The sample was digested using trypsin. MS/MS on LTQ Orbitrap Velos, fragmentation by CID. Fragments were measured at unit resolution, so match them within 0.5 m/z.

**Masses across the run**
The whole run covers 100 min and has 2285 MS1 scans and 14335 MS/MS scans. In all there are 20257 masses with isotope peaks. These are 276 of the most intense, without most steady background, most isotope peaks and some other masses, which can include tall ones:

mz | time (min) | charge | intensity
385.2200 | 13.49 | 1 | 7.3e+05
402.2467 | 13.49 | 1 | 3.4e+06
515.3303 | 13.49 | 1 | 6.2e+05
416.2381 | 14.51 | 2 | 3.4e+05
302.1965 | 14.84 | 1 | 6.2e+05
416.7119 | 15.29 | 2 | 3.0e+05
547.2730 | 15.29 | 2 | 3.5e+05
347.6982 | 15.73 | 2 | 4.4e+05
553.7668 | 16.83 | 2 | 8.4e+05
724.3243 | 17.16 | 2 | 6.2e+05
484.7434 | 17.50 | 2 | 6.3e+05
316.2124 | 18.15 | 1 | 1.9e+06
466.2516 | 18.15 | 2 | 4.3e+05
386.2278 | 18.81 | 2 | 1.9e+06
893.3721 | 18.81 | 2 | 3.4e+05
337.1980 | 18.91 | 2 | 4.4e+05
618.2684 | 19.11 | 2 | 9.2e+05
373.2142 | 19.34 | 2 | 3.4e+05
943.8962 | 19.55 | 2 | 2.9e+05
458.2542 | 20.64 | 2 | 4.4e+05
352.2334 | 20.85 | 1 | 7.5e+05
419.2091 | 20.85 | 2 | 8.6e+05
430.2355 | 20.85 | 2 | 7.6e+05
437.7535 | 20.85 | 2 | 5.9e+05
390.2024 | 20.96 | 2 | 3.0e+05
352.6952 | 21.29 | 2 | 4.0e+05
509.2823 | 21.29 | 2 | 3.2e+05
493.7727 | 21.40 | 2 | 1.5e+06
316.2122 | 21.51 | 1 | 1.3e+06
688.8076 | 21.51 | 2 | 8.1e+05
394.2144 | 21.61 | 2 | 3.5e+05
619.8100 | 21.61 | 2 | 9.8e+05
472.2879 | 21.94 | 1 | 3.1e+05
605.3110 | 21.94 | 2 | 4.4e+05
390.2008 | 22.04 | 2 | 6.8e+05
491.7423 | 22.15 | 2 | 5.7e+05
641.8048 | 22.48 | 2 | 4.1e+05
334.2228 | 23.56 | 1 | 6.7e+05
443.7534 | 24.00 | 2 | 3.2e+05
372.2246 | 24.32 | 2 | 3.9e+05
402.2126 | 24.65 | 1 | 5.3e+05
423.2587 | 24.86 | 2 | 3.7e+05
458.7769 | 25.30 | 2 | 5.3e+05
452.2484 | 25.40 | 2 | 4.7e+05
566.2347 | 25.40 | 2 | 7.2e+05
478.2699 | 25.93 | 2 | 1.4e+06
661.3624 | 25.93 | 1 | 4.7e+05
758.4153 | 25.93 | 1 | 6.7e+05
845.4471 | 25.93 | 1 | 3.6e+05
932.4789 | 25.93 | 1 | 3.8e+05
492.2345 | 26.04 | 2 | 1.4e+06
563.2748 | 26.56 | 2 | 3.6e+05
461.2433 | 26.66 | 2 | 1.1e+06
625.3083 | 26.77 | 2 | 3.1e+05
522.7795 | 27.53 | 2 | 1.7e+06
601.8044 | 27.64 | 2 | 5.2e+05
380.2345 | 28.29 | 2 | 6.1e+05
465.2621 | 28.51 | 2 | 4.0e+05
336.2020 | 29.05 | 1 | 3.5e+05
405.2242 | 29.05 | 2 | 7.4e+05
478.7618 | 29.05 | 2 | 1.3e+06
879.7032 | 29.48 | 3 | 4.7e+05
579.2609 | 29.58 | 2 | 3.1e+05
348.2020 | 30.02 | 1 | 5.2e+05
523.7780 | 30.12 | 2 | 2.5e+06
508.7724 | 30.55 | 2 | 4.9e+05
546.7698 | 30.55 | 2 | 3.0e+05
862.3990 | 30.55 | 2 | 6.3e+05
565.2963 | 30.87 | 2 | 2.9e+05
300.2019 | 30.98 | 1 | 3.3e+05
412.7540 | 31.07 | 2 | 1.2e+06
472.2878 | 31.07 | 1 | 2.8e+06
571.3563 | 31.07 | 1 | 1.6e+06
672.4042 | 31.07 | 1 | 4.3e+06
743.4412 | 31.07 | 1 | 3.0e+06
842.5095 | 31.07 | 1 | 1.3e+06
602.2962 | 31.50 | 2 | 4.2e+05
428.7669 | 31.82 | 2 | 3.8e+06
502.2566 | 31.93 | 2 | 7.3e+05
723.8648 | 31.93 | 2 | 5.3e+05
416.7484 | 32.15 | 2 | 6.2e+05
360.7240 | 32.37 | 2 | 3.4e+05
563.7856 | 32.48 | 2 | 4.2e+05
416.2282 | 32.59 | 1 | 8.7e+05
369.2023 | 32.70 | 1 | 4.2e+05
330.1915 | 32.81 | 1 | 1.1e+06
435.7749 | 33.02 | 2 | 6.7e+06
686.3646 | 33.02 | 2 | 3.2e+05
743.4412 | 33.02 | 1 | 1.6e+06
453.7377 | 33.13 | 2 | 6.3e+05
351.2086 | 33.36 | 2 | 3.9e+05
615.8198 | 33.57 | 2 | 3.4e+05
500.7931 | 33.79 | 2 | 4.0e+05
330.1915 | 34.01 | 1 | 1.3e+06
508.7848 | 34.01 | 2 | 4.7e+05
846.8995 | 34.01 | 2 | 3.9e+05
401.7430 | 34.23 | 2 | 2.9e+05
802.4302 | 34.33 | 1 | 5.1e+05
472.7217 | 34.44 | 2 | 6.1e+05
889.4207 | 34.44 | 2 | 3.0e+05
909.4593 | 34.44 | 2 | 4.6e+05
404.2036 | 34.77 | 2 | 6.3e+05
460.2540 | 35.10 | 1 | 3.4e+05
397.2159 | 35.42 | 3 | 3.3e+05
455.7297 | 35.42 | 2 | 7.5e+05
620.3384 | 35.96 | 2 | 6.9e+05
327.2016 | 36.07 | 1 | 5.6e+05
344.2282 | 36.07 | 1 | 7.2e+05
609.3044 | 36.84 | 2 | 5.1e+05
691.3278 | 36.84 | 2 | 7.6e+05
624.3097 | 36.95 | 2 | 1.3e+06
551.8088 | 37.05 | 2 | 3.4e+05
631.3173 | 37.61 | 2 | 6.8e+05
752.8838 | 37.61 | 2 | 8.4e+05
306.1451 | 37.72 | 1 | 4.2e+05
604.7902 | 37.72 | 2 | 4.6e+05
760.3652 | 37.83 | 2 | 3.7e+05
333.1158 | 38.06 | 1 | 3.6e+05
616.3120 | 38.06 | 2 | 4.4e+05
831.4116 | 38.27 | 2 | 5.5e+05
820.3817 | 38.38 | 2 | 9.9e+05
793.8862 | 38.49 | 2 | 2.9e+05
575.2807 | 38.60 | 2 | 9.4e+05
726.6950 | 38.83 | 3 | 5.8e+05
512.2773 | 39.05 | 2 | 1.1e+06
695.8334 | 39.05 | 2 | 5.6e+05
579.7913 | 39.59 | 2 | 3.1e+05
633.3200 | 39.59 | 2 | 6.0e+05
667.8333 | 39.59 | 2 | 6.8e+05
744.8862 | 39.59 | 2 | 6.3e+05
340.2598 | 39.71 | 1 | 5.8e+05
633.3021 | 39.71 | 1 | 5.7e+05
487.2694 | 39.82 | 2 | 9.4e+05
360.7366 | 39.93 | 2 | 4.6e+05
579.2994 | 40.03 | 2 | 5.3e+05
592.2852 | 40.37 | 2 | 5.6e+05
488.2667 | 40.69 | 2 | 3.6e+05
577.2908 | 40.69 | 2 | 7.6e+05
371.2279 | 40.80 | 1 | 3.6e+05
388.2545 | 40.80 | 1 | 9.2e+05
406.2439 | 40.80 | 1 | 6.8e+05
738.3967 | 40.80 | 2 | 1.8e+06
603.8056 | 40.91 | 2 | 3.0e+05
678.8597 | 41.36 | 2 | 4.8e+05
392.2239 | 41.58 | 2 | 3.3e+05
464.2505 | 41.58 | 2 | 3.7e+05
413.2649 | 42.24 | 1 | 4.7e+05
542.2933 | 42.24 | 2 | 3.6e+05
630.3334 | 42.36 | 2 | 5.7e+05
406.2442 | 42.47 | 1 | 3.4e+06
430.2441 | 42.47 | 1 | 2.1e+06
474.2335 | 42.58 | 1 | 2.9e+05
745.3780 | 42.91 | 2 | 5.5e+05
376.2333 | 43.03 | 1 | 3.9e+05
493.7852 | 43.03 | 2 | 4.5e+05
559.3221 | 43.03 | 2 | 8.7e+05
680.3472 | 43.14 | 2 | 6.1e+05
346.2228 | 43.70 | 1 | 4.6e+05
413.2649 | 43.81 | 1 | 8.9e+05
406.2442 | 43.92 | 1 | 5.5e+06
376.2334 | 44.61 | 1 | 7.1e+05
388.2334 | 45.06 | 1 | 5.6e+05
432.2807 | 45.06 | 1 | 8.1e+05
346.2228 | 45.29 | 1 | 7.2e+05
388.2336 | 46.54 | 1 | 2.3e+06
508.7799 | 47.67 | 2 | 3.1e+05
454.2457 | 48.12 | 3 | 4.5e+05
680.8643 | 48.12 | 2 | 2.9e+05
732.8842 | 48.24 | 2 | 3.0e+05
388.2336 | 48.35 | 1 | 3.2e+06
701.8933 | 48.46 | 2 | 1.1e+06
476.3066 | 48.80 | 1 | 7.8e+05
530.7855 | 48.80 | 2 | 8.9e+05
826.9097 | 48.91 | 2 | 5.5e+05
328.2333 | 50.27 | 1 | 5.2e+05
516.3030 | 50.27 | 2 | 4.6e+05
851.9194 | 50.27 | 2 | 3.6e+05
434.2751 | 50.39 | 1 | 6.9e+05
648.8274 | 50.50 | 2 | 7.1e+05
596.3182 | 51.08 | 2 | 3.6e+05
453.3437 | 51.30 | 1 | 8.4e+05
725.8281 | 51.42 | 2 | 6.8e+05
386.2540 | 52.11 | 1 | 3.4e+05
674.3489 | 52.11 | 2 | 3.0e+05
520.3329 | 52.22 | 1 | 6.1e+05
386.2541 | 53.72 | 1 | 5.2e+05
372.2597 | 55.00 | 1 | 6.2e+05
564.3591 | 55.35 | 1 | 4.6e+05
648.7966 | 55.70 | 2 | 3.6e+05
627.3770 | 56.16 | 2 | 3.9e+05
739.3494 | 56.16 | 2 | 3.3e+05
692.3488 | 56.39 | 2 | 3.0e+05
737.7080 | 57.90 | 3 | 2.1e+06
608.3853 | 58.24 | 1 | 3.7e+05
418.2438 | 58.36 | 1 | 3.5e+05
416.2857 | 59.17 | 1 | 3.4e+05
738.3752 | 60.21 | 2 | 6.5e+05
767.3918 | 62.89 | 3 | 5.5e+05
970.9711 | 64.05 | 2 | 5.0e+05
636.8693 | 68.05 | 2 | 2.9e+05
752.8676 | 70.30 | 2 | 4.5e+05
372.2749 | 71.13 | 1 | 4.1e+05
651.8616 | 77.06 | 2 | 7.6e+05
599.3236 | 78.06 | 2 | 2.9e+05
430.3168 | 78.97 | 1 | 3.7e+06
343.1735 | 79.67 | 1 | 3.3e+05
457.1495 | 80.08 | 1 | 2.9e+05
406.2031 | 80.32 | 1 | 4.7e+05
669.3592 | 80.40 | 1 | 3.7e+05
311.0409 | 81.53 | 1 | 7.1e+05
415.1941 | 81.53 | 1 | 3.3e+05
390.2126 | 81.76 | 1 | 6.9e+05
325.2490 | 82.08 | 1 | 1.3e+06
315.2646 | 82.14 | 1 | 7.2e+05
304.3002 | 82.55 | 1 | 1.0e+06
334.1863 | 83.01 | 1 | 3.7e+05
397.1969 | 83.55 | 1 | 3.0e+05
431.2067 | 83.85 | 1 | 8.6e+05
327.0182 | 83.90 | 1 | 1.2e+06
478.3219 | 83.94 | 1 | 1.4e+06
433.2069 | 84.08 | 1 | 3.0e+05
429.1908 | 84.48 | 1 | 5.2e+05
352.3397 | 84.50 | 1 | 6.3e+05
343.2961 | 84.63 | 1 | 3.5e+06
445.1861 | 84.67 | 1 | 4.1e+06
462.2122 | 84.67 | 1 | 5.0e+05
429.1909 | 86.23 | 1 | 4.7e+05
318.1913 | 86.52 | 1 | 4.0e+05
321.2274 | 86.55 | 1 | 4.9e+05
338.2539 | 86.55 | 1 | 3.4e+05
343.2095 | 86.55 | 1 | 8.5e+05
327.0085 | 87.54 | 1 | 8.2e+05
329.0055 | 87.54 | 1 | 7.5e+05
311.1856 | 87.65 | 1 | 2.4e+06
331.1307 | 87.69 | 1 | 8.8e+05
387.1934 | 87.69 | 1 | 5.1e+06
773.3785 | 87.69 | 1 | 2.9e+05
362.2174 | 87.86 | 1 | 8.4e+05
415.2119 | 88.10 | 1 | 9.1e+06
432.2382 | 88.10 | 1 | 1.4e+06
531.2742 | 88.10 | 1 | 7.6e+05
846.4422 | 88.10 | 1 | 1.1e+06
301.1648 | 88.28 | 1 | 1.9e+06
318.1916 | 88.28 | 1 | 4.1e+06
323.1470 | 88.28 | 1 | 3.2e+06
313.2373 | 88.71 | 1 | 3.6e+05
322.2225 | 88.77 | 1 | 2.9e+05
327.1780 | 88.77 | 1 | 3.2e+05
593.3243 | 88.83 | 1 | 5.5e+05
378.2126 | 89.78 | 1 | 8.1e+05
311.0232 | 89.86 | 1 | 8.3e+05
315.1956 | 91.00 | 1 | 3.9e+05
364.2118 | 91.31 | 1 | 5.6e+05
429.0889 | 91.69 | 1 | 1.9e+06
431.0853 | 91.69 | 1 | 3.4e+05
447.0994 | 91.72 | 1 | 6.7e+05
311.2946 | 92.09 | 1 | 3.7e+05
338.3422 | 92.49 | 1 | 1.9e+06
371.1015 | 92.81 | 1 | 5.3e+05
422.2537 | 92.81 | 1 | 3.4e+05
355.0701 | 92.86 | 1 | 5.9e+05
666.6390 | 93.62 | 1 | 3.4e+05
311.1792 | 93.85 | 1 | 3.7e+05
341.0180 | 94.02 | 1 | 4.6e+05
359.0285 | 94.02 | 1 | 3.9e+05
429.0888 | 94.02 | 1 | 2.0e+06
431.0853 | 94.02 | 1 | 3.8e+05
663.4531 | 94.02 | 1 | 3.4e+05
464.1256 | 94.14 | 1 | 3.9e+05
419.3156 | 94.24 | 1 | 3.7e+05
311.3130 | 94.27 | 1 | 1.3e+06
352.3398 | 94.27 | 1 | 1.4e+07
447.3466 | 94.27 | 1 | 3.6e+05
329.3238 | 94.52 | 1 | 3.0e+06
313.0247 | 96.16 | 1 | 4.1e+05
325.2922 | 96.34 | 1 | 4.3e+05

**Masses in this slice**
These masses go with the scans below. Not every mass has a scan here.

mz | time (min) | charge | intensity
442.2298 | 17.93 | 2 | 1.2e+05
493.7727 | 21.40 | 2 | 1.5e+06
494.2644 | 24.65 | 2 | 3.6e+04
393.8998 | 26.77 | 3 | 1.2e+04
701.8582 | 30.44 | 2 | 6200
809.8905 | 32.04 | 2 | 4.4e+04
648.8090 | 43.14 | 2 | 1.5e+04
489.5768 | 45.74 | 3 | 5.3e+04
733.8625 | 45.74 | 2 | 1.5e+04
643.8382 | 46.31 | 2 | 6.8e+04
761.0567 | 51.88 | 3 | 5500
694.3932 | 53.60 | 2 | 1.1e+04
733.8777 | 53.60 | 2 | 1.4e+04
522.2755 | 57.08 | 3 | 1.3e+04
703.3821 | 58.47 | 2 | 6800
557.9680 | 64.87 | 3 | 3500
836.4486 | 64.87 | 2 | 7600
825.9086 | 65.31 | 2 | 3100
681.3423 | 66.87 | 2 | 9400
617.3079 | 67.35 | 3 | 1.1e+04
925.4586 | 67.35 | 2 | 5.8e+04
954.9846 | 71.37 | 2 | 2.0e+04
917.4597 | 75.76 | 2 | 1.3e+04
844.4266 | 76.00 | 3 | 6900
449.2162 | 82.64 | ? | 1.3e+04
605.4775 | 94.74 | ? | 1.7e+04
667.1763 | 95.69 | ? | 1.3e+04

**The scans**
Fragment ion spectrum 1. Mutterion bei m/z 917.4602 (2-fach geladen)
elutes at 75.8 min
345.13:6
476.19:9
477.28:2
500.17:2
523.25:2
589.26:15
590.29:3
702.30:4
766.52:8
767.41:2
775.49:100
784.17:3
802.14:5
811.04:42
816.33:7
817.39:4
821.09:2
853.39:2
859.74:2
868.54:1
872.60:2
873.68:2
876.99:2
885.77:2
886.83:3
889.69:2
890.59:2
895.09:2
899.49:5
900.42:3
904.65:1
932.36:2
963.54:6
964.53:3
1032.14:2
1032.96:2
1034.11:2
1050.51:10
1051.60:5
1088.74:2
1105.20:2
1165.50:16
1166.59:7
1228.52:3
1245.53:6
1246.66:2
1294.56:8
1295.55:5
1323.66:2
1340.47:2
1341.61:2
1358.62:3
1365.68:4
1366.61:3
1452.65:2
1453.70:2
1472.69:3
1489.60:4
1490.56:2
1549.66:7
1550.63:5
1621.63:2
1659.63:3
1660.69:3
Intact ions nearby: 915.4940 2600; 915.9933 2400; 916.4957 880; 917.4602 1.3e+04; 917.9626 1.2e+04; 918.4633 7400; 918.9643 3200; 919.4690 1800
ID: VNAPSAQ[Deamidated]DSFNILMGIR
P(correct): 0.95
Peak labels: y3 345.13; y4 476.19; y5 589.26; y6 702.30; y7 816.33; y8 963.54; y9 1050.51; y10 1165.50; y11 1294.56; y12 1365.68; y14 1549.66; y14²⁺ 775.49; y15²⁺ 811.04; b8 784.17; b12 1245.53; b13 1358.62; b14 1489.60; b16 1659.63; b6-NH3 523.25; b12-NH3 1228.52; b13-H2O 1340.47; b14-NH3 1472.69; y4 M+1 477.28; y5 M+1 590.29; y7 M+1 817.39; y8 M+1 964.53; y9 M+1 1051.60; y10 M+1 1166.59; b12 M+1 1246.66; y11 M+1 1295.55; y12 M+1 1366.61; b14 M+1 1490.56; y14 M+1 1550.63; b16 M+1 1660.69

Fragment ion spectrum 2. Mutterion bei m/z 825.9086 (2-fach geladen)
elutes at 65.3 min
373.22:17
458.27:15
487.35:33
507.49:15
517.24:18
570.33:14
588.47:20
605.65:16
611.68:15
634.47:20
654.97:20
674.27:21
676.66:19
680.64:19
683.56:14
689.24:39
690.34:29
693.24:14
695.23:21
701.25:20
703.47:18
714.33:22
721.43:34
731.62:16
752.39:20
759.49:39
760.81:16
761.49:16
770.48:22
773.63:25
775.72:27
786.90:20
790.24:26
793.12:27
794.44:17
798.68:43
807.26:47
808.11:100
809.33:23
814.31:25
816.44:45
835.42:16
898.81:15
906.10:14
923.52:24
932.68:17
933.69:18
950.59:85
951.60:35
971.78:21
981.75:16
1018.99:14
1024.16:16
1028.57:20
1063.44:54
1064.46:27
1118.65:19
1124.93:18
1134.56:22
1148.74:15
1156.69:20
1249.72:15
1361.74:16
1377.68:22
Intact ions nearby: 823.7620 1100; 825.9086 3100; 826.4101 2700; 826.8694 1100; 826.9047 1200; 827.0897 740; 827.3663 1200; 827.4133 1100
ID: SSVQDAIDNSFNVVR
P(correct): 0.99
Peak labels: y3 373.22; y4 487.35; y5 634.47; y6 721.43; y7 835.42; y8 950.59; y9 1063.44; y10 1134.56; y11 1249.72; y12²⁺ 689.24; b5 517.24; b7 701.25; b8 816.44; y6-H2O 703.47; b6-H2O 570.33; y12 or b13 1377.68; y8 M+1 951.60; y9 M+1 1064.46

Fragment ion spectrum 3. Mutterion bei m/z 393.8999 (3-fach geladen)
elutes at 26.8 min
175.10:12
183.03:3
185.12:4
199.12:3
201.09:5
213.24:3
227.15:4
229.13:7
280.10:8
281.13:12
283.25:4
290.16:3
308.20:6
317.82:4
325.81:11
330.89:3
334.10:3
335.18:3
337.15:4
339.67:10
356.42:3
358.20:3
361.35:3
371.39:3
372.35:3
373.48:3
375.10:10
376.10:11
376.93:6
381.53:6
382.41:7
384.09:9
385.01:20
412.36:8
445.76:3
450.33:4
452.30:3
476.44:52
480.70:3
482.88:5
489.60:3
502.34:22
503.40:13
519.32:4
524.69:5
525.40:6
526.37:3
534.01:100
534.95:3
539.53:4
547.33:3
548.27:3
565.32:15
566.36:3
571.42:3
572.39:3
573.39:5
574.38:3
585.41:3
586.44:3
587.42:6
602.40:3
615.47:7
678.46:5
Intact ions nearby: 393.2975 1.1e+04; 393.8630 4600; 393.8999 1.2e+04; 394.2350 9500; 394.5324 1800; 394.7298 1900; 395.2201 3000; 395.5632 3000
ID: IDKAHLLVDR
P(correct): 0.99
Peak labels: y1 175.10; y2 290.16; y4 502.34; y5 615.47; y8²⁺ 476.44; y9²⁺ 534.01; b2 229.13; b5 565.32; b6 678.46; b6²⁺ 339.67; b5 M+1 566.36

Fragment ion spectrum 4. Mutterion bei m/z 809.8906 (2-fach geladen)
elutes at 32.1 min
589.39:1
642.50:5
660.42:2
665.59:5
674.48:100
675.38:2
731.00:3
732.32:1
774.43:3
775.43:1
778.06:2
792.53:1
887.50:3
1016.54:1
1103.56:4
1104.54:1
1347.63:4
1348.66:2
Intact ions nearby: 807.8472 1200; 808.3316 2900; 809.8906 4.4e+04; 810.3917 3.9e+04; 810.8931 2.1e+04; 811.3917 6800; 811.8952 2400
ID: TGIPM[Oxidation]SEINANEAQK
P(correct): 0.99
Peak labels: y5 589.39; y6 660.42; y7 774.43; y8 887.50; y10 1103.56; y12 1347.63; y12²⁺ 674.48; y13²⁺ 731.00; b7 732.32; y6-H2O 642.50; y12-H2O²⁺ 665.59; y7 M+1 775.43; y10 M+1 1104.54; y12 M+1 1348.66

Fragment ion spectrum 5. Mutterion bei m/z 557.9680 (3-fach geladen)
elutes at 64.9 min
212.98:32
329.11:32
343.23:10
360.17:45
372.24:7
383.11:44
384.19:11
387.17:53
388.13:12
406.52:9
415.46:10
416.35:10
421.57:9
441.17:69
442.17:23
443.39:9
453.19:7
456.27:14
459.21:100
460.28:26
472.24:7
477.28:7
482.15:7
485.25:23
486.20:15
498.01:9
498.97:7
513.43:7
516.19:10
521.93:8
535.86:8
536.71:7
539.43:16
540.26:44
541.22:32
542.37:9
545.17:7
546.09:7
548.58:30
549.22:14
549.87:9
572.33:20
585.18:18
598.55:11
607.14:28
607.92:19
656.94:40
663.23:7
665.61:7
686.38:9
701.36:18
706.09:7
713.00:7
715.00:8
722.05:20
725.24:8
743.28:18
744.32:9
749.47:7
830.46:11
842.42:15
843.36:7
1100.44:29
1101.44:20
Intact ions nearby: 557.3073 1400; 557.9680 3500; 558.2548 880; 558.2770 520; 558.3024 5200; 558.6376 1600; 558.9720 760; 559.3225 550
ID: TQIIETGVEELVNAR
P(correct): 0.99
Peak labels: y3 360.17; y4 459.21; y5 572.33; y6 701.36; y7 830.46; y12²⁺ 665.61; y13²⁺ 722.05; b3 343.23; b4 456.27; b5 585.18; b6 686.38; b7 743.28; b7²⁺ 372.24; b8 842.42; b8²⁺ 421.57; b10 1100.44; b11²⁺ 607.14; b12²⁺ 656.94; b14²⁺ 749.47; y4-H2O 441.17; y13-H2O²⁺ 713.00; b7-H2O 725.24; b9-H2O²⁺ 477.28; y4 M+1 460.28; b7 M+1 744.32; b8 M+1 843.36; b10 M+1 1101.44

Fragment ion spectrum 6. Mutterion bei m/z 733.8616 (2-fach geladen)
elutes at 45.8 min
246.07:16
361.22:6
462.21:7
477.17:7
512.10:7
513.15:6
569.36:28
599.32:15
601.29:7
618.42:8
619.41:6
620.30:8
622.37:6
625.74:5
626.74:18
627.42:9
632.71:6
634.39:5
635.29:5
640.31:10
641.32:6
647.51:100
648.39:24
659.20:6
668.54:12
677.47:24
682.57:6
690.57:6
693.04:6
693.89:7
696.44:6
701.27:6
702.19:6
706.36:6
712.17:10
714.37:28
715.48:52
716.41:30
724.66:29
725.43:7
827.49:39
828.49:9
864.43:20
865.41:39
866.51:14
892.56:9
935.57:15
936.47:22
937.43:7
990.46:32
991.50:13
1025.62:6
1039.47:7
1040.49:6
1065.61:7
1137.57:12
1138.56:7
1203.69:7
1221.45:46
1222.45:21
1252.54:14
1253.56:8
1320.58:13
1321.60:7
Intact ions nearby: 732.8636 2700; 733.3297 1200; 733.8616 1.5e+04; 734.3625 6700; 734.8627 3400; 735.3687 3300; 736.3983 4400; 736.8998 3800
ID: ITDFYLDHTDVK
P(correct): 0.99
Peak labels: y2 246.07; y3 361.22; y4 462.21; y5 599.32; y6 714.37; y7 827.49; y8 990.46; y9 1137.57; y9²⁺ 569.36; y10 1252.54; y10²⁺ 626.74; y11²⁺ 677.47; b4 477.17; b5 640.31; b10 1221.45; b11 1320.58; y6-H2O 696.44; b5-H2O 622.37; precursor-H2O²⁺ 724.66; y7 M+1 828.49; y8 M+1 991.50; y9 M+1 1138.56; b10 M+1 1222.45; y10 M+1 1253.56; b11 M+1 1321.60

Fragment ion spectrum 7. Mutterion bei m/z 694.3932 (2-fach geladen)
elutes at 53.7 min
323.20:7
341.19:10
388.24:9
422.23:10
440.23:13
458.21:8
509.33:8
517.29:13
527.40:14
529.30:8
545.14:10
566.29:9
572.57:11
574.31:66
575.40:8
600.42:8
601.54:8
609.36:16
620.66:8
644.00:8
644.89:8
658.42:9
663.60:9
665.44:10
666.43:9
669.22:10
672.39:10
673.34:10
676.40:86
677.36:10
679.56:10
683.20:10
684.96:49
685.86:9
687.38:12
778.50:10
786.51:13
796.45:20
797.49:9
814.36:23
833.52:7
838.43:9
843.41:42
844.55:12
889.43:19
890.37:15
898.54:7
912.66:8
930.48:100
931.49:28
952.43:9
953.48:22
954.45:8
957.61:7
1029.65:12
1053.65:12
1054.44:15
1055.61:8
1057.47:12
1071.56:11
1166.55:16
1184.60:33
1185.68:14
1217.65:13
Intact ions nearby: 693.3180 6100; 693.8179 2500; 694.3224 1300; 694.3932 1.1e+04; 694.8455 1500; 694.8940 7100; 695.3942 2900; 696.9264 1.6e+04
ID: AVSTVSGVLGEAIGK
P(correct): 0.99
Peak labels: y4 388.24; y5 517.29; y6 574.31; y7 687.38; y8 786.51; y9 843.41; y9²⁺ 422.23; y10 930.48; y11 1029.65; y13 1217.65; y13²⁺ 609.36; b5 458.21; b6 545.14; b9 814.36; b12 1071.56; b13 1184.60; y10-H2O 912.66; b4-H2O 341.19; b5-H2O 440.23; b9-H2O 796.45; b13-H2O 1166.55; precursor-H2O²⁺ 684.96; y6 M+1 575.40; b9-H2O M+1 797.49; y9 M+1 844.55; y10 M+1 931.49; b13 M+1 1185.68

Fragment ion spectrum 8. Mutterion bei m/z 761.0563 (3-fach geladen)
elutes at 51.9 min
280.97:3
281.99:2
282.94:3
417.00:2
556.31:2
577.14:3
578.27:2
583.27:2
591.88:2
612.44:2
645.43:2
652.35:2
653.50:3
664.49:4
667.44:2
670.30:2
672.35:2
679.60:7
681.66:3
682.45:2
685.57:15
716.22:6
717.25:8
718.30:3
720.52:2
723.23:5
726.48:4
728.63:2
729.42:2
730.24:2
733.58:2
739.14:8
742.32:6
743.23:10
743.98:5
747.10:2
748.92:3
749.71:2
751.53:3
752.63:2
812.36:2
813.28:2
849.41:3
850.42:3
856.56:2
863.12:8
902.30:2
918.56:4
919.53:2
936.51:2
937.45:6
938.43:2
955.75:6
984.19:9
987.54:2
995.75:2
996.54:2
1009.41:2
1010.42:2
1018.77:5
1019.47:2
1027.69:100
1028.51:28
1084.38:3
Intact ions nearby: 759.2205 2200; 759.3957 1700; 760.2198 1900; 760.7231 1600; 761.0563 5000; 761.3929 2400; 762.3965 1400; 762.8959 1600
ID: IISGGQTM[Oxidation]NPSTQDFIDAIKK selected as M+1
P(correct): 0.90
Peak labels: y13²⁺ 739.14; y15²⁺ 863.12; y17²⁺ 955.75; y18²⁺ 984.19; y19²⁺ 1027.69; y19³⁺ 685.57

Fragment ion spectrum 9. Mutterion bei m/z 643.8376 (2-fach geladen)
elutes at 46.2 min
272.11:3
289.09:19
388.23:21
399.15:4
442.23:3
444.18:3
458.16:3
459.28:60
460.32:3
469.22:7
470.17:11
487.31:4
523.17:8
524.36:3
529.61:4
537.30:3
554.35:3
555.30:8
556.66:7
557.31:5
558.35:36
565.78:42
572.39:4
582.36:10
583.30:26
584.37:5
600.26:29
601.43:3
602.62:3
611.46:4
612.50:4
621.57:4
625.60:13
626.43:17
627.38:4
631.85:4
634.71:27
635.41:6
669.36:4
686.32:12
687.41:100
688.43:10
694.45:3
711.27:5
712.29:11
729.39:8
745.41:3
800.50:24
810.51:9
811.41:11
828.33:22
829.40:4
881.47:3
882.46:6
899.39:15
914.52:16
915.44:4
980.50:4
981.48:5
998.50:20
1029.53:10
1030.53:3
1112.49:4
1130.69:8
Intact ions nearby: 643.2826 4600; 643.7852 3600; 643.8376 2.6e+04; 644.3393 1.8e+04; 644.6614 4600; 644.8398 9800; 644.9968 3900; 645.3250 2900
ID: GVTDNIEVAVNR
P(correct): 0.99
Peak labels: y2 289.09; y3 388.23; y4 459.28; y5 558.35; y6 687.41; y7 800.50; y8 914.52; y9 1029.53; y10 1130.69; y10²⁺ 565.78; b5 487.31; b6 600.26; b7 729.39; b8 828.33; b9 899.39; b10 998.50; y2-NH3 272.11; y4-NH3 442.23; y6-H2O 669.36; b5-H2O 469.22; b5-NH3 470.17; b6-H2O 582.36; b6-NH3 583.30; b7-H2O 711.27; b7-NH3 712.29; b8-NH3 811.41; b9-H2O 881.47; b9-NH3 882.46; b10-H2O 980.50; b10-NH3 981.48; precursor-H2O²⁺ 634.71; y4 M+1 460.32; b6-NH3 M+1 584.37; b6 M+1 601.43; y6 M+1 688.43; b8 M+1 829.40; y8 M+1 915.44; y9 M+1 1030.53

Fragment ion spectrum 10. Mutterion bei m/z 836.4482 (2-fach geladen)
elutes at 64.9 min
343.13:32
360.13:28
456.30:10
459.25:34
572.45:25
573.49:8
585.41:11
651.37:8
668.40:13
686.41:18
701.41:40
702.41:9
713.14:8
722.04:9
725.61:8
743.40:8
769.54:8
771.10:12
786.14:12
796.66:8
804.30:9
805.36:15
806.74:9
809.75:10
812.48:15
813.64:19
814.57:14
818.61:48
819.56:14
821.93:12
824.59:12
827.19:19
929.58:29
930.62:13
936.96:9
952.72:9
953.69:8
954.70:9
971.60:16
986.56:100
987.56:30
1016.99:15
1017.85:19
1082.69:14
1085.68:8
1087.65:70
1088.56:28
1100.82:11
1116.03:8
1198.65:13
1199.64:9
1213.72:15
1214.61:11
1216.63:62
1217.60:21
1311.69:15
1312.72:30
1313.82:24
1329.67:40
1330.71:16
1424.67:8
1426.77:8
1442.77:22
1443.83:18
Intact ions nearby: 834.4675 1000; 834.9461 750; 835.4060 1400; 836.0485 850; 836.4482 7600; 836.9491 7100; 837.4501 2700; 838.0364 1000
The same neutral mass as scan 5, at another charge and at about the same time. The peaks in common include that scan's b5, b6, b7, y3, y4, y5, y6 and y13²⁺.
ID: TQIIETGVEELVNAR
P(correct): 0.99
Peak labels: y3 360.13; y4 459.25; y5 572.45; y6 701.41; y8 929.58; y9 986.56; y10 1087.65; y11 1216.63; y12 1329.67; y13 1442.77; y13²⁺ 722.04; y14²⁺ 786.14; b3 343.13; b4 456.30; b5 585.41; b6 686.41; b7 743.40; b9 971.60; b11 1213.72; b12 1312.72; b13 1426.77; y7-H2O 812.48; y11-H2O 1198.65; y12-H2O 1311.69; y13-H2O 1424.67; b6-H2O 668.40; b8-H2O 824.59; b10-H2O 1082.69; y5 M+1 573.49; y6 M+1 702.41; y8 M+1 930.62; y9 M+1 987.56; y10 M+1 1088.56; y11-H2O M+1 1199.64; b11 M+1 1214.61; y11 M+1 1217.60; b12 M+1 1313.82; y12 M+1 1330.71; y13 M+1 1443.83

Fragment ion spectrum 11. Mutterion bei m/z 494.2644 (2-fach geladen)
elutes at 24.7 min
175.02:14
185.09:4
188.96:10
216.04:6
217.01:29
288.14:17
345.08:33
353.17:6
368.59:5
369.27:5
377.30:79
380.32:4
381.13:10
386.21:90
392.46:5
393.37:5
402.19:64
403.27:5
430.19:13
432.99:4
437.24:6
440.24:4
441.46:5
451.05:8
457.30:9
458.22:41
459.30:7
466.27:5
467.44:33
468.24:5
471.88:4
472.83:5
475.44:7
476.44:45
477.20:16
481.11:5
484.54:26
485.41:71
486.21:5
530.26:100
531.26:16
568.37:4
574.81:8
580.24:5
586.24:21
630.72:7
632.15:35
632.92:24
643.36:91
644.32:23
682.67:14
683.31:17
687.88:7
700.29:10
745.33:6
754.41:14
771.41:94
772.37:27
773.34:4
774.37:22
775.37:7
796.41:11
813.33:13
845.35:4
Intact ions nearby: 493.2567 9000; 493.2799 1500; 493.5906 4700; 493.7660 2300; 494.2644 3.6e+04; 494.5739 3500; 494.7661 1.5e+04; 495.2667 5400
ID: SQ[Deamidated]QLQNLR
P(correct): 0.98
Peak labels: y1 175.02; y2 288.14; y3 402.19; y4 530.26; y5 643.36; y6 771.41; y6²⁺ 386.21; b2 217.01; b3 345.08; b4 458.22; b5 586.24; b6 700.29; b7 813.33; y6-NH3 754.41; b4-H2O 440.24; b5-H2O 568.37; b6-NH3 683.31; b7-NH3 796.41; a2 188.96; a4 430.19; precursor-H2O²⁺ 485.41; y3 M+1 403.27; b4 M+1 459.30; y4 M+1 531.26; y5 M+1 644.32; y6 M+1 772.37

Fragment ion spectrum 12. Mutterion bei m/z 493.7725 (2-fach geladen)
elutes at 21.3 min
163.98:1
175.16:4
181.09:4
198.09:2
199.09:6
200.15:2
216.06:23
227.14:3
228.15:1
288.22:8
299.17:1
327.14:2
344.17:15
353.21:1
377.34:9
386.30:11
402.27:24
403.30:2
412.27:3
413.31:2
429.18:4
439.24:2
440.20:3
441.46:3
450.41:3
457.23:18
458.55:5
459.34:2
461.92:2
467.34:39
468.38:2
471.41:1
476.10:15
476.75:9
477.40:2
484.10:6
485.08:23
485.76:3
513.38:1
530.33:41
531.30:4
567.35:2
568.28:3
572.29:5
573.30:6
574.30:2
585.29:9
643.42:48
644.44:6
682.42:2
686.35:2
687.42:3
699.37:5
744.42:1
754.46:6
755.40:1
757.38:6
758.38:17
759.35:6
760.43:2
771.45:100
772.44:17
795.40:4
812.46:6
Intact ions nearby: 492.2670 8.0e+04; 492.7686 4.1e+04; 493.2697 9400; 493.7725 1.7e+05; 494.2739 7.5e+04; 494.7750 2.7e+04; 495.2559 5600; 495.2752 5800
Against scan 11, the neutral mass is about 0.98 Da lighter. The peaks in common include scan 11's y1, y2, y3, y4, y5, y6 and y6²⁺.
ID: SQQLQNLR
P(correct): 0.99
Peak labels: y1 175.16; y2 288.22; y3 402.27; y4 530.33; y5 643.42; y6 771.45; y6²⁺ 386.30; y7²⁺ 450.41; b2 216.06; b3 344.17; b4 457.23; b5 585.29; b6 699.37; b7 812.46; y6-NH3 754.46; b2-NH3 199.09; b3-NH3 327.14; b4-NH3 440.20; b5-NH3 568.28; b6-NH3 682.42; b7-NH3 795.40; precursor-H2O²⁺ 485.08; y3 M+1 403.30; y4 M+1 531.30; y5 M+1 644.44; y6-NH3 M+1 755.40; y6 M+1 772.44

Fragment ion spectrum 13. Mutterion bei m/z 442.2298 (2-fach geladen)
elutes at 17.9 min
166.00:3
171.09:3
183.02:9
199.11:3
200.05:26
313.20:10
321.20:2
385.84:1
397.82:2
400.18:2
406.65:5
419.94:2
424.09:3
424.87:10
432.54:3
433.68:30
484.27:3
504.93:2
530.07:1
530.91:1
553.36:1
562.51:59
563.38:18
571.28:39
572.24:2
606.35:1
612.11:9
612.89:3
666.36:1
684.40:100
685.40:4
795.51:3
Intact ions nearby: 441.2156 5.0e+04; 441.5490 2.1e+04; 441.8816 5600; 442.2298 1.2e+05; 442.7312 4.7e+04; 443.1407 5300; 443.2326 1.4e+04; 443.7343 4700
ID: AQISYSSK
P(correct): 0.99
Peak labels: y3 321.20; y4 484.27; y5 571.28; y6 684.40; y7²⁺ 406.65; b2 200.05; b3 313.20; y6-H2O 666.36; y7-NH3 795.51; y7-H2O²⁺ 397.82; b2-NH3 183.02; precursor-H2O²⁺ 433.68; y5 M+1 572.24; y6 M+1 685.40

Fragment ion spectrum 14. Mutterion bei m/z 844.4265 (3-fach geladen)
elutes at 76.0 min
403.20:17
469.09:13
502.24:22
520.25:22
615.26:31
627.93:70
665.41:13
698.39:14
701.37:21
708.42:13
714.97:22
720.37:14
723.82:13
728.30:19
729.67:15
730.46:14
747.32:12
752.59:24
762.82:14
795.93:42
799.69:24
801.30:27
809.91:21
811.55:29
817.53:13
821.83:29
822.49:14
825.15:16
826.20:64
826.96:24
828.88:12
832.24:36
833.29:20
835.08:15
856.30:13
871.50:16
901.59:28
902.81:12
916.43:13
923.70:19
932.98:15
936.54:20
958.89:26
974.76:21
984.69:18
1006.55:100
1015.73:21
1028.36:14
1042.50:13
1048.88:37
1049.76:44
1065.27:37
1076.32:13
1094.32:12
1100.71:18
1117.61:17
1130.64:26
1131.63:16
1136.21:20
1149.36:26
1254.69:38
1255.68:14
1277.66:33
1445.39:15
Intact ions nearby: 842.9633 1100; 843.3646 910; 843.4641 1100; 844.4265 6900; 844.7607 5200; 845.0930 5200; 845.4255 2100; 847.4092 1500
ID: SFGDLPIVTEAM[Oxidation]PDNEAILVAANK
P(correct): 0.99
Peak labels: y4 403.20; y6 615.26; y12 1254.69; y12²⁺ 627.93; y13²⁺ 701.37; y17²⁺ 901.59; y19²⁺ 1006.55; y22²⁺ 1149.36; b5 520.25; b11 1130.64; b12 1277.66; b18²⁺ 958.89; b19²⁺ 1015.73; b20²⁺ 1065.27; b21²⁺ 1100.71; b22²⁺ 1136.21; b8-H2O 811.55; y5 or b5-H2O 502.24; y10 or b10-NH3 1042.50; b11 M+1 1131.63; y12 M+1 1255.68

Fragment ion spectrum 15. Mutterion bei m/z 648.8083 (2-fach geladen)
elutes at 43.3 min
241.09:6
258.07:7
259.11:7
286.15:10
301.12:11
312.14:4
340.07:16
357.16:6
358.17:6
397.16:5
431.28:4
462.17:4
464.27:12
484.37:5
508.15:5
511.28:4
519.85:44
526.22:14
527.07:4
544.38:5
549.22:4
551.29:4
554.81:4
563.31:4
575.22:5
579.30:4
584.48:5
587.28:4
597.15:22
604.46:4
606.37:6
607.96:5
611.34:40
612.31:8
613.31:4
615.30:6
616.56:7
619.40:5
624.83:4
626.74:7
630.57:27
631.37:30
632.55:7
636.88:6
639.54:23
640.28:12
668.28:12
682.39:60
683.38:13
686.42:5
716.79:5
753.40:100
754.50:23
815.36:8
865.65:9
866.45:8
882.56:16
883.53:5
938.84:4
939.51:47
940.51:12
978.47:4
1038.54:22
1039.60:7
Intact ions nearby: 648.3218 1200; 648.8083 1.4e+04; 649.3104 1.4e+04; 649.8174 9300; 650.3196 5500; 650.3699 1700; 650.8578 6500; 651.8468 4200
ID: EEVGEAAFYGPK
P(correct): 0.99
Peak labels: y3 301.12; y4 464.27; y5 611.34; y6 682.39; y7 753.40; y8 882.56; y9 939.51; y10 1038.54; y10²⁺ 519.85; b2 259.11; b3 358.17; b5 544.38; b6 615.30; b7 686.42; b2-H2O 241.09; b3-H2O 340.07; b4-H2O 397.16; b5-H2O 526.22; b7-H2O 668.28; b8-H2O 815.36; b9-H2O 978.47; a6 587.28; b5-H2O M+1 527.07; y5 M+1 612.31; y6 M+1 683.38; y7 M+1 754.50; y8 M+1 883.53; y9 M+1 940.51; y10 M+1 1039.60

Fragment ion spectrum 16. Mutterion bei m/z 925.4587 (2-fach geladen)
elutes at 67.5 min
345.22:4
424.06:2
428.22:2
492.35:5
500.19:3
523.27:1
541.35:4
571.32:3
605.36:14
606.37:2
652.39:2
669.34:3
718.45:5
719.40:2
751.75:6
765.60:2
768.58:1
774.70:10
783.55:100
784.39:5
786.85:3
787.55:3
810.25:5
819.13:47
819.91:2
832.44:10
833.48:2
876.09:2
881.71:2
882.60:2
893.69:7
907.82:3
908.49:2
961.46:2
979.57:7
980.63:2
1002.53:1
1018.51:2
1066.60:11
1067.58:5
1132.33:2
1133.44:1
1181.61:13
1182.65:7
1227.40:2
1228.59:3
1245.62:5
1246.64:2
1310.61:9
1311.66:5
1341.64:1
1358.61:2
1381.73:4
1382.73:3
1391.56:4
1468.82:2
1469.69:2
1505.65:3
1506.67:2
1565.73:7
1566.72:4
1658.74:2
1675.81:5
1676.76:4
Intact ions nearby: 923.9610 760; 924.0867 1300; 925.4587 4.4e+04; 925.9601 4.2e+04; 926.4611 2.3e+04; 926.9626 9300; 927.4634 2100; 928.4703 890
Against scan 1, this peptide measures about 16.00 Da heavier. Recurring here: scan 1's b8, b12, b13 and y3. Moved by the same mass: scan 1's b14 to 1505.65, b16 to 1675.81, y4 to 492.35, y5 to 605.36, y6 to 718.45.
ID: VNAPSAQ[Deamidated]DSFNILM[Oxidation]GIR
P(correct): 0.98
Peak labels: y3 345.22; y4 492.35; y5 605.36; y6 718.45; y7 832.44; y8 979.57; y9 1066.60; y10 1181.61; y11 1310.61; y12 1381.73; y14 1565.73; y14²⁺ 783.55; y15²⁺ 819.13; y16²⁺ 876.09; b7 669.34; b8 784.39; b10 1018.51; b12 1245.62; b13 1358.61; b14 1505.65; b16 1675.81; y14-H2O²⁺ 774.70; b6-NH3 523.27; b12-NH3 1228.59; b13-NH3 1341.64; y5 M+1 606.37; y6 M+1 719.40; y7 M+1 833.48; y8 M+1 980.63; y9 M+1 1067.58; y10 M+1 1182.65; b12 M+1 1246.64; y11 M+1 1311.66; y12 M+1 1382.73; b14 M+1 1506.67; y14 M+1 1566.72; b16 M+1 1676.76

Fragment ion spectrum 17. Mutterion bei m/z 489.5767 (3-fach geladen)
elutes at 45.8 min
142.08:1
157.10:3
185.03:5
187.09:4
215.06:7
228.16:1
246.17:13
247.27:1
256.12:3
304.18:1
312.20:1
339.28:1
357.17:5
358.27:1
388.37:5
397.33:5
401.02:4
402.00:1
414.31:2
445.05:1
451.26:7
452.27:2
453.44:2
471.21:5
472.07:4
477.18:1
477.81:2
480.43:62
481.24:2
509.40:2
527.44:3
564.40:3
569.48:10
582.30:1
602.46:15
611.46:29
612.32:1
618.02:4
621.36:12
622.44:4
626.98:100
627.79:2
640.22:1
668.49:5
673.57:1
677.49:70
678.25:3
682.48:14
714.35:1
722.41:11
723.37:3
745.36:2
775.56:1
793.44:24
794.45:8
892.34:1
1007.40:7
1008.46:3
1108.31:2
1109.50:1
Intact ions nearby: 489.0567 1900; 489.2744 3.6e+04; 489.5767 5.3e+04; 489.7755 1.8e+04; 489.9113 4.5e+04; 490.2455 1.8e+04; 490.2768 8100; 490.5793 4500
The same neutral mass as scan 6, in a different charge state and at about the same time. The peaks in common include scan 6's y2, y9²⁺, y10²⁺ and y11²⁺.
ID: ITDFYLDHTDVK
P(correct): 0.99
Peak labels: y2 246.17; y9²⁺ 569.48; y10²⁺ 626.98; y11²⁺ 677.49; b2 215.06; b10²⁺ 611.46; y11-H2O²⁺ 668.49; b10-H2O²⁺ 602.46; a2 187.09

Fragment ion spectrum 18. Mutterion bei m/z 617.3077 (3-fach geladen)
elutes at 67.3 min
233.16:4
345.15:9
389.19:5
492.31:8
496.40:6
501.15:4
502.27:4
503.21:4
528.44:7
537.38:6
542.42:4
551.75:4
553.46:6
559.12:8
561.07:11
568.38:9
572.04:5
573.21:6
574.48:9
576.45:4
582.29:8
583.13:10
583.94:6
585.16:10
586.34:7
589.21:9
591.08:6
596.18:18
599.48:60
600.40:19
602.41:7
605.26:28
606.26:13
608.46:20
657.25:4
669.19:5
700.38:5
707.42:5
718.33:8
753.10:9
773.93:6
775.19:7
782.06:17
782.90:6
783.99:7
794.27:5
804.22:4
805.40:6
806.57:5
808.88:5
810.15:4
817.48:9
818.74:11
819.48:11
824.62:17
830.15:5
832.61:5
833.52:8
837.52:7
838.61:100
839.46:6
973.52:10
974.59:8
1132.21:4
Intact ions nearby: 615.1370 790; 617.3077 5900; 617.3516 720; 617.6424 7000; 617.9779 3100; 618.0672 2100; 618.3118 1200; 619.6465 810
The same neutral mass as scan 16, at another charge and at about the same time. A modification may sit on another residue here, which would move the fragments between the two sites. The peaks in common include that scan's b7, y3, y4, y5, y6, y7 and y15²⁺.
ID: VN[Deamidated]APSAQDSFNILM[Oxidation]GIR
P(correct): 0.60
Competing matches: VNAPSAQ[Deamidated]DSFNILM[Oxidation]GIR (confidence 0.20); VNAPSAQDSFN[Deamidated]ILM[Oxidation]GIR (confidence 0.05)
The doubt is over which residue is modified.
Peak labels for the leading candidate: y3 345.15; y4 492.31; y5 605.26; y6 718.33; y7 832.61; y15²⁺ 818.74; b7 669.19; b14²⁺ 753.10; b15²⁺ 782.06; b16²⁺ 838.61; y6-H2O 700.38; y5 M+1 606.26

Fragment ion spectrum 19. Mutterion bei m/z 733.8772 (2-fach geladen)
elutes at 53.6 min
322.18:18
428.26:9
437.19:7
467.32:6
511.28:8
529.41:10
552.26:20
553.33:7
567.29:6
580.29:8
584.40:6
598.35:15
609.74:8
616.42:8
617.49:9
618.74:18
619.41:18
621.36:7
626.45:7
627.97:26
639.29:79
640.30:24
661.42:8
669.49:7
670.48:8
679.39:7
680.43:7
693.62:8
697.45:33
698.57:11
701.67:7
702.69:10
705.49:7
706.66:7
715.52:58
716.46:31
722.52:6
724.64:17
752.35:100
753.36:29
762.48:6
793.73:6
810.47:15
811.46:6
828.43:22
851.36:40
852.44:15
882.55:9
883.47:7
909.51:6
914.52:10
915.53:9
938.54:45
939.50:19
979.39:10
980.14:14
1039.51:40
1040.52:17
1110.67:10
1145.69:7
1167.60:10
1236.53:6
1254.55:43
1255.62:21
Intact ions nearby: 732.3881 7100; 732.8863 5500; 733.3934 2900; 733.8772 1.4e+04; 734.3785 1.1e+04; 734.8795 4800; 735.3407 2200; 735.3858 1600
ID: VISGATSVLSDDFR
P(correct): 0.99
Peak labels: y2 322.18; y3 437.19; y4 552.26; y5 639.29; y6 752.35; y7 851.36; y8 938.54; y9 1039.51; y10 1110.67; y11 1167.60; y11²⁺ 584.40; y12 1254.55; y12²⁺ 627.97; b5 428.26; b6 529.41; b7 616.42; b8 715.52; b9 828.43; b10 915.53; b12 1145.69; y5-H2O 621.36; y12-H2O 1236.53; b6-H2O 511.28; b7-H2O 598.35; b8-H2O 697.45; b9-H2O 810.47; y4 M+1 553.33; y5 M+1 640.30; b8-H2O M+1 698.57; b8 M+1 716.46; y6 M+1 753.36; y7 M+1 852.44; y8 M+1 939.50; y9 M+1 1040.52; y12 M+1 1255.62

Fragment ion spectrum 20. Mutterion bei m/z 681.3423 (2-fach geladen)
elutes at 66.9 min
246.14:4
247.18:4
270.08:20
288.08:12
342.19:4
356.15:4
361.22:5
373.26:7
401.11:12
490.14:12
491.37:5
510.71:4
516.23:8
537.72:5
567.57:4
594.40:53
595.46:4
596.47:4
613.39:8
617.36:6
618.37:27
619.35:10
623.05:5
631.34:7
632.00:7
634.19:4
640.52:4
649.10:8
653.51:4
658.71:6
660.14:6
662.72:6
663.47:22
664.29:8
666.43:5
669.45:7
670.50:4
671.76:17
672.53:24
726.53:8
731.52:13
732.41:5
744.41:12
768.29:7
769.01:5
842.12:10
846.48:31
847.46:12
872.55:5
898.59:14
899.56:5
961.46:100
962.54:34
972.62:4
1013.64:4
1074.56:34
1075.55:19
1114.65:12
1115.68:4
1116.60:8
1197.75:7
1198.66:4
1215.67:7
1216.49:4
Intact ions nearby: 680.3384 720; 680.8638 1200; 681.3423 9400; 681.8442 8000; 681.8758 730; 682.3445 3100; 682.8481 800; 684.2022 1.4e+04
ID: SSLLDN[Deamidated]IQEDVK
P(correct): 0.98
Peak labels: y2 246.14; y3 361.22; y4 490.14; y5 618.37; y6 731.52; y7 846.48; y8 961.46; y9 1074.56; y10²⁺ 594.40; b3 288.08; b4 401.11; b5 516.23; b6 631.34; b7 744.41; b8 872.55; b10 1116.60; b11 1215.67; b3-H2O 270.08; b6-H2O 613.39; b7-H2O 726.53; a4 373.26; precursor-H2O²⁺ 672.53; y5 M+1 619.35; y6 M+1 732.41; y7 M+1 847.46; y8 M+1 962.54; y9 M+1 1075.55; b11 M+1 1216.49

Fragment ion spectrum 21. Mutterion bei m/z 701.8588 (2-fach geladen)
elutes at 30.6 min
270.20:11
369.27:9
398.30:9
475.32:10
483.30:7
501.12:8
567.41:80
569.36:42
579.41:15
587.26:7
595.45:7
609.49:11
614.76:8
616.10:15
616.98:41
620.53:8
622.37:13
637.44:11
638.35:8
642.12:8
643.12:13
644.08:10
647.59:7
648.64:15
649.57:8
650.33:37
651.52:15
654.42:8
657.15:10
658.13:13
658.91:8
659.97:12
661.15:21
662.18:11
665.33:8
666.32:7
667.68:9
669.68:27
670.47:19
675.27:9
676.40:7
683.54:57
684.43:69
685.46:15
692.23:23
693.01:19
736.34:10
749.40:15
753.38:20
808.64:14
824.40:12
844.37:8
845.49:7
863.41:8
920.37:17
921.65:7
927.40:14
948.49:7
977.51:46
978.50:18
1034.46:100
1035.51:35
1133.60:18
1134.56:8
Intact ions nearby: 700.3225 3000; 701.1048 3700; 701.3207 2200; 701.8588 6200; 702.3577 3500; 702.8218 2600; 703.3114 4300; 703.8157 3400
ID: VGVIGGGNVAM[Oxidation]DAAR
P(correct): 0.98
Peak labels: y5 579.41; y6 650.33; y7 749.40; y8 863.41; y9 920.37; y10 977.51; y11 1034.46; b4 369.27; b6 483.30; b8 654.42; b9 753.38; b10 824.40; b8-NH3 637.44; b9-NH3 736.34; a5 398.30; y6 M+1 651.52; y10 M+1 978.50; y11 M+1 1035.51

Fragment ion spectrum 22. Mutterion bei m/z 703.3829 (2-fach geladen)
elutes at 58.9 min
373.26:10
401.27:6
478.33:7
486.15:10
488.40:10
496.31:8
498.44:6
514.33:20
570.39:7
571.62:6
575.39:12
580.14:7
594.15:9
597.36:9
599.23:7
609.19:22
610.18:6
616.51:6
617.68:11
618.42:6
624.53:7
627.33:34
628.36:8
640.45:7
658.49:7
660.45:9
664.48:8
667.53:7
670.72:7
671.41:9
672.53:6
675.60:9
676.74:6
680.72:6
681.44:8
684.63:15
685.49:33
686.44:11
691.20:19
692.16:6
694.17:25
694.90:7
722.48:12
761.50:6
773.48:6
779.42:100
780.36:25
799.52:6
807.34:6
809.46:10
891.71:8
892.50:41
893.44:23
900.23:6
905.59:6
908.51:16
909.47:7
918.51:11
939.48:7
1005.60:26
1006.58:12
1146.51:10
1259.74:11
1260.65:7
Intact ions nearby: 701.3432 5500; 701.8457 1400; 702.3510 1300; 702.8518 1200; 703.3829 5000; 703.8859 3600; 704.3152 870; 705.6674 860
ID: ATDILLGM[Oxidation]SDIIK
P(correct): 0.99
Peak labels: y4 488.40; y5 575.39; y6 722.48; y7 779.42; y8 892.50; y9 1005.60; b4 401.27; b5 514.33; b6 627.33; b9 918.51; b11 1146.51; b12 1259.74; y7-H2O 761.50; b5-H2O 496.31; y3 or a4 373.26; b6 M+1 628.36; y7 M+1 780.36; y8 M+1 893.44; y9 M+1 1006.58; b12 M+1 1260.65

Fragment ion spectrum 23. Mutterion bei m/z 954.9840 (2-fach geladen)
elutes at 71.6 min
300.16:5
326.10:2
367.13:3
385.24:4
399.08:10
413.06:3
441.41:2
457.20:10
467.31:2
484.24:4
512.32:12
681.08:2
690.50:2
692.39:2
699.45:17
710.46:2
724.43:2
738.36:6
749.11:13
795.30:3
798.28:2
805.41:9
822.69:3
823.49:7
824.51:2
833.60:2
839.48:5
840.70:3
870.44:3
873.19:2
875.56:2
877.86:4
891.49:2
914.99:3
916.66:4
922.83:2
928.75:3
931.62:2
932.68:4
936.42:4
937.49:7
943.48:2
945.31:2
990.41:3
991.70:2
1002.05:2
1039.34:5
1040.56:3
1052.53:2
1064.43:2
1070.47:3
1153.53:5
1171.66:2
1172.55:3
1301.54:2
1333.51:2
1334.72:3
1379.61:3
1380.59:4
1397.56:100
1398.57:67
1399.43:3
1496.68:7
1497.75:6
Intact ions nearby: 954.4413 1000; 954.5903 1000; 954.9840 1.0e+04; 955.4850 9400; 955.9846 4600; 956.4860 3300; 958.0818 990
ID: LDAIVPFNSLTSEDM[Oxidation]LK
P(correct): 0.99
Peak labels: y7 839.48; y12 1397.56; y12²⁺ 699.45; y13 1496.68; y13²⁺ 749.11; y14²⁺ 805.41; b3 300.16; b5 512.32; b8 870.44; b10 1070.47; b11 1171.66; y12-H2O 1379.61; y12-NH3 1380.59; b10-H2O 1052.53; a4 385.24; a5 484.24; y12 M+1 1398.57; y13 M+1 1497.75

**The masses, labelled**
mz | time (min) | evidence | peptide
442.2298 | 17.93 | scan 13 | AQISYSSK
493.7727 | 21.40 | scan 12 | SQQLQNLR
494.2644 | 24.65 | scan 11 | SQ[Deamidated]QLQNLR
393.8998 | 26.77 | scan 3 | IDKAHLLVDR
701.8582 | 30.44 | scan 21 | VGVIGGGNVAM[Oxidation]DAAR
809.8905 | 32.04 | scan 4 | TGIPM[Oxidation]SEINANEAQK
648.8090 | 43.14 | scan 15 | EEVGEAAFYGPK
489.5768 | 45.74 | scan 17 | ITDFYLDHTDVK
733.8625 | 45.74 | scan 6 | ITDFYLDHTDVK
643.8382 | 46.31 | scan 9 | GVTDNIEVAVNR
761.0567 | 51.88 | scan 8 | IISGGQTM[Oxidation]NPSTQDFIDAIKK selected as M+1
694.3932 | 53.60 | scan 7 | AVSTVSGVLGEAIGK
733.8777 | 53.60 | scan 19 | VISGATSVLSDDFR
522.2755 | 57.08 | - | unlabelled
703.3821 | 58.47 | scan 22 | ATDILLGM[Oxidation]SDIIK
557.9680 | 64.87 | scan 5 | TQIIETGVEELVNAR
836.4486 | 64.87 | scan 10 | TQIIETGVEELVNAR
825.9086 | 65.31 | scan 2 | SSVQDAIDNSFNVVR
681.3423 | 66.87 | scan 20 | SSLLDN[Deamidated]IQEDVK
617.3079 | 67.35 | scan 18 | VN[Deamidated]APSAQDSFNILM[Oxidation]GIR (site uncertain)
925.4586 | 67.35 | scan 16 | VNAPSAQ[Deamidated]DSFNILM[Oxidation]GIR
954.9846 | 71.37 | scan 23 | LDAIVPFNSLTSEDM[Oxidation]LK
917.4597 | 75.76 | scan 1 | VNAPSAQ[Deamidated]DSFNILMGIR
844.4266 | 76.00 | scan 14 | SFGDLPIVTEAM[Oxidation]PDNEAILVAANK
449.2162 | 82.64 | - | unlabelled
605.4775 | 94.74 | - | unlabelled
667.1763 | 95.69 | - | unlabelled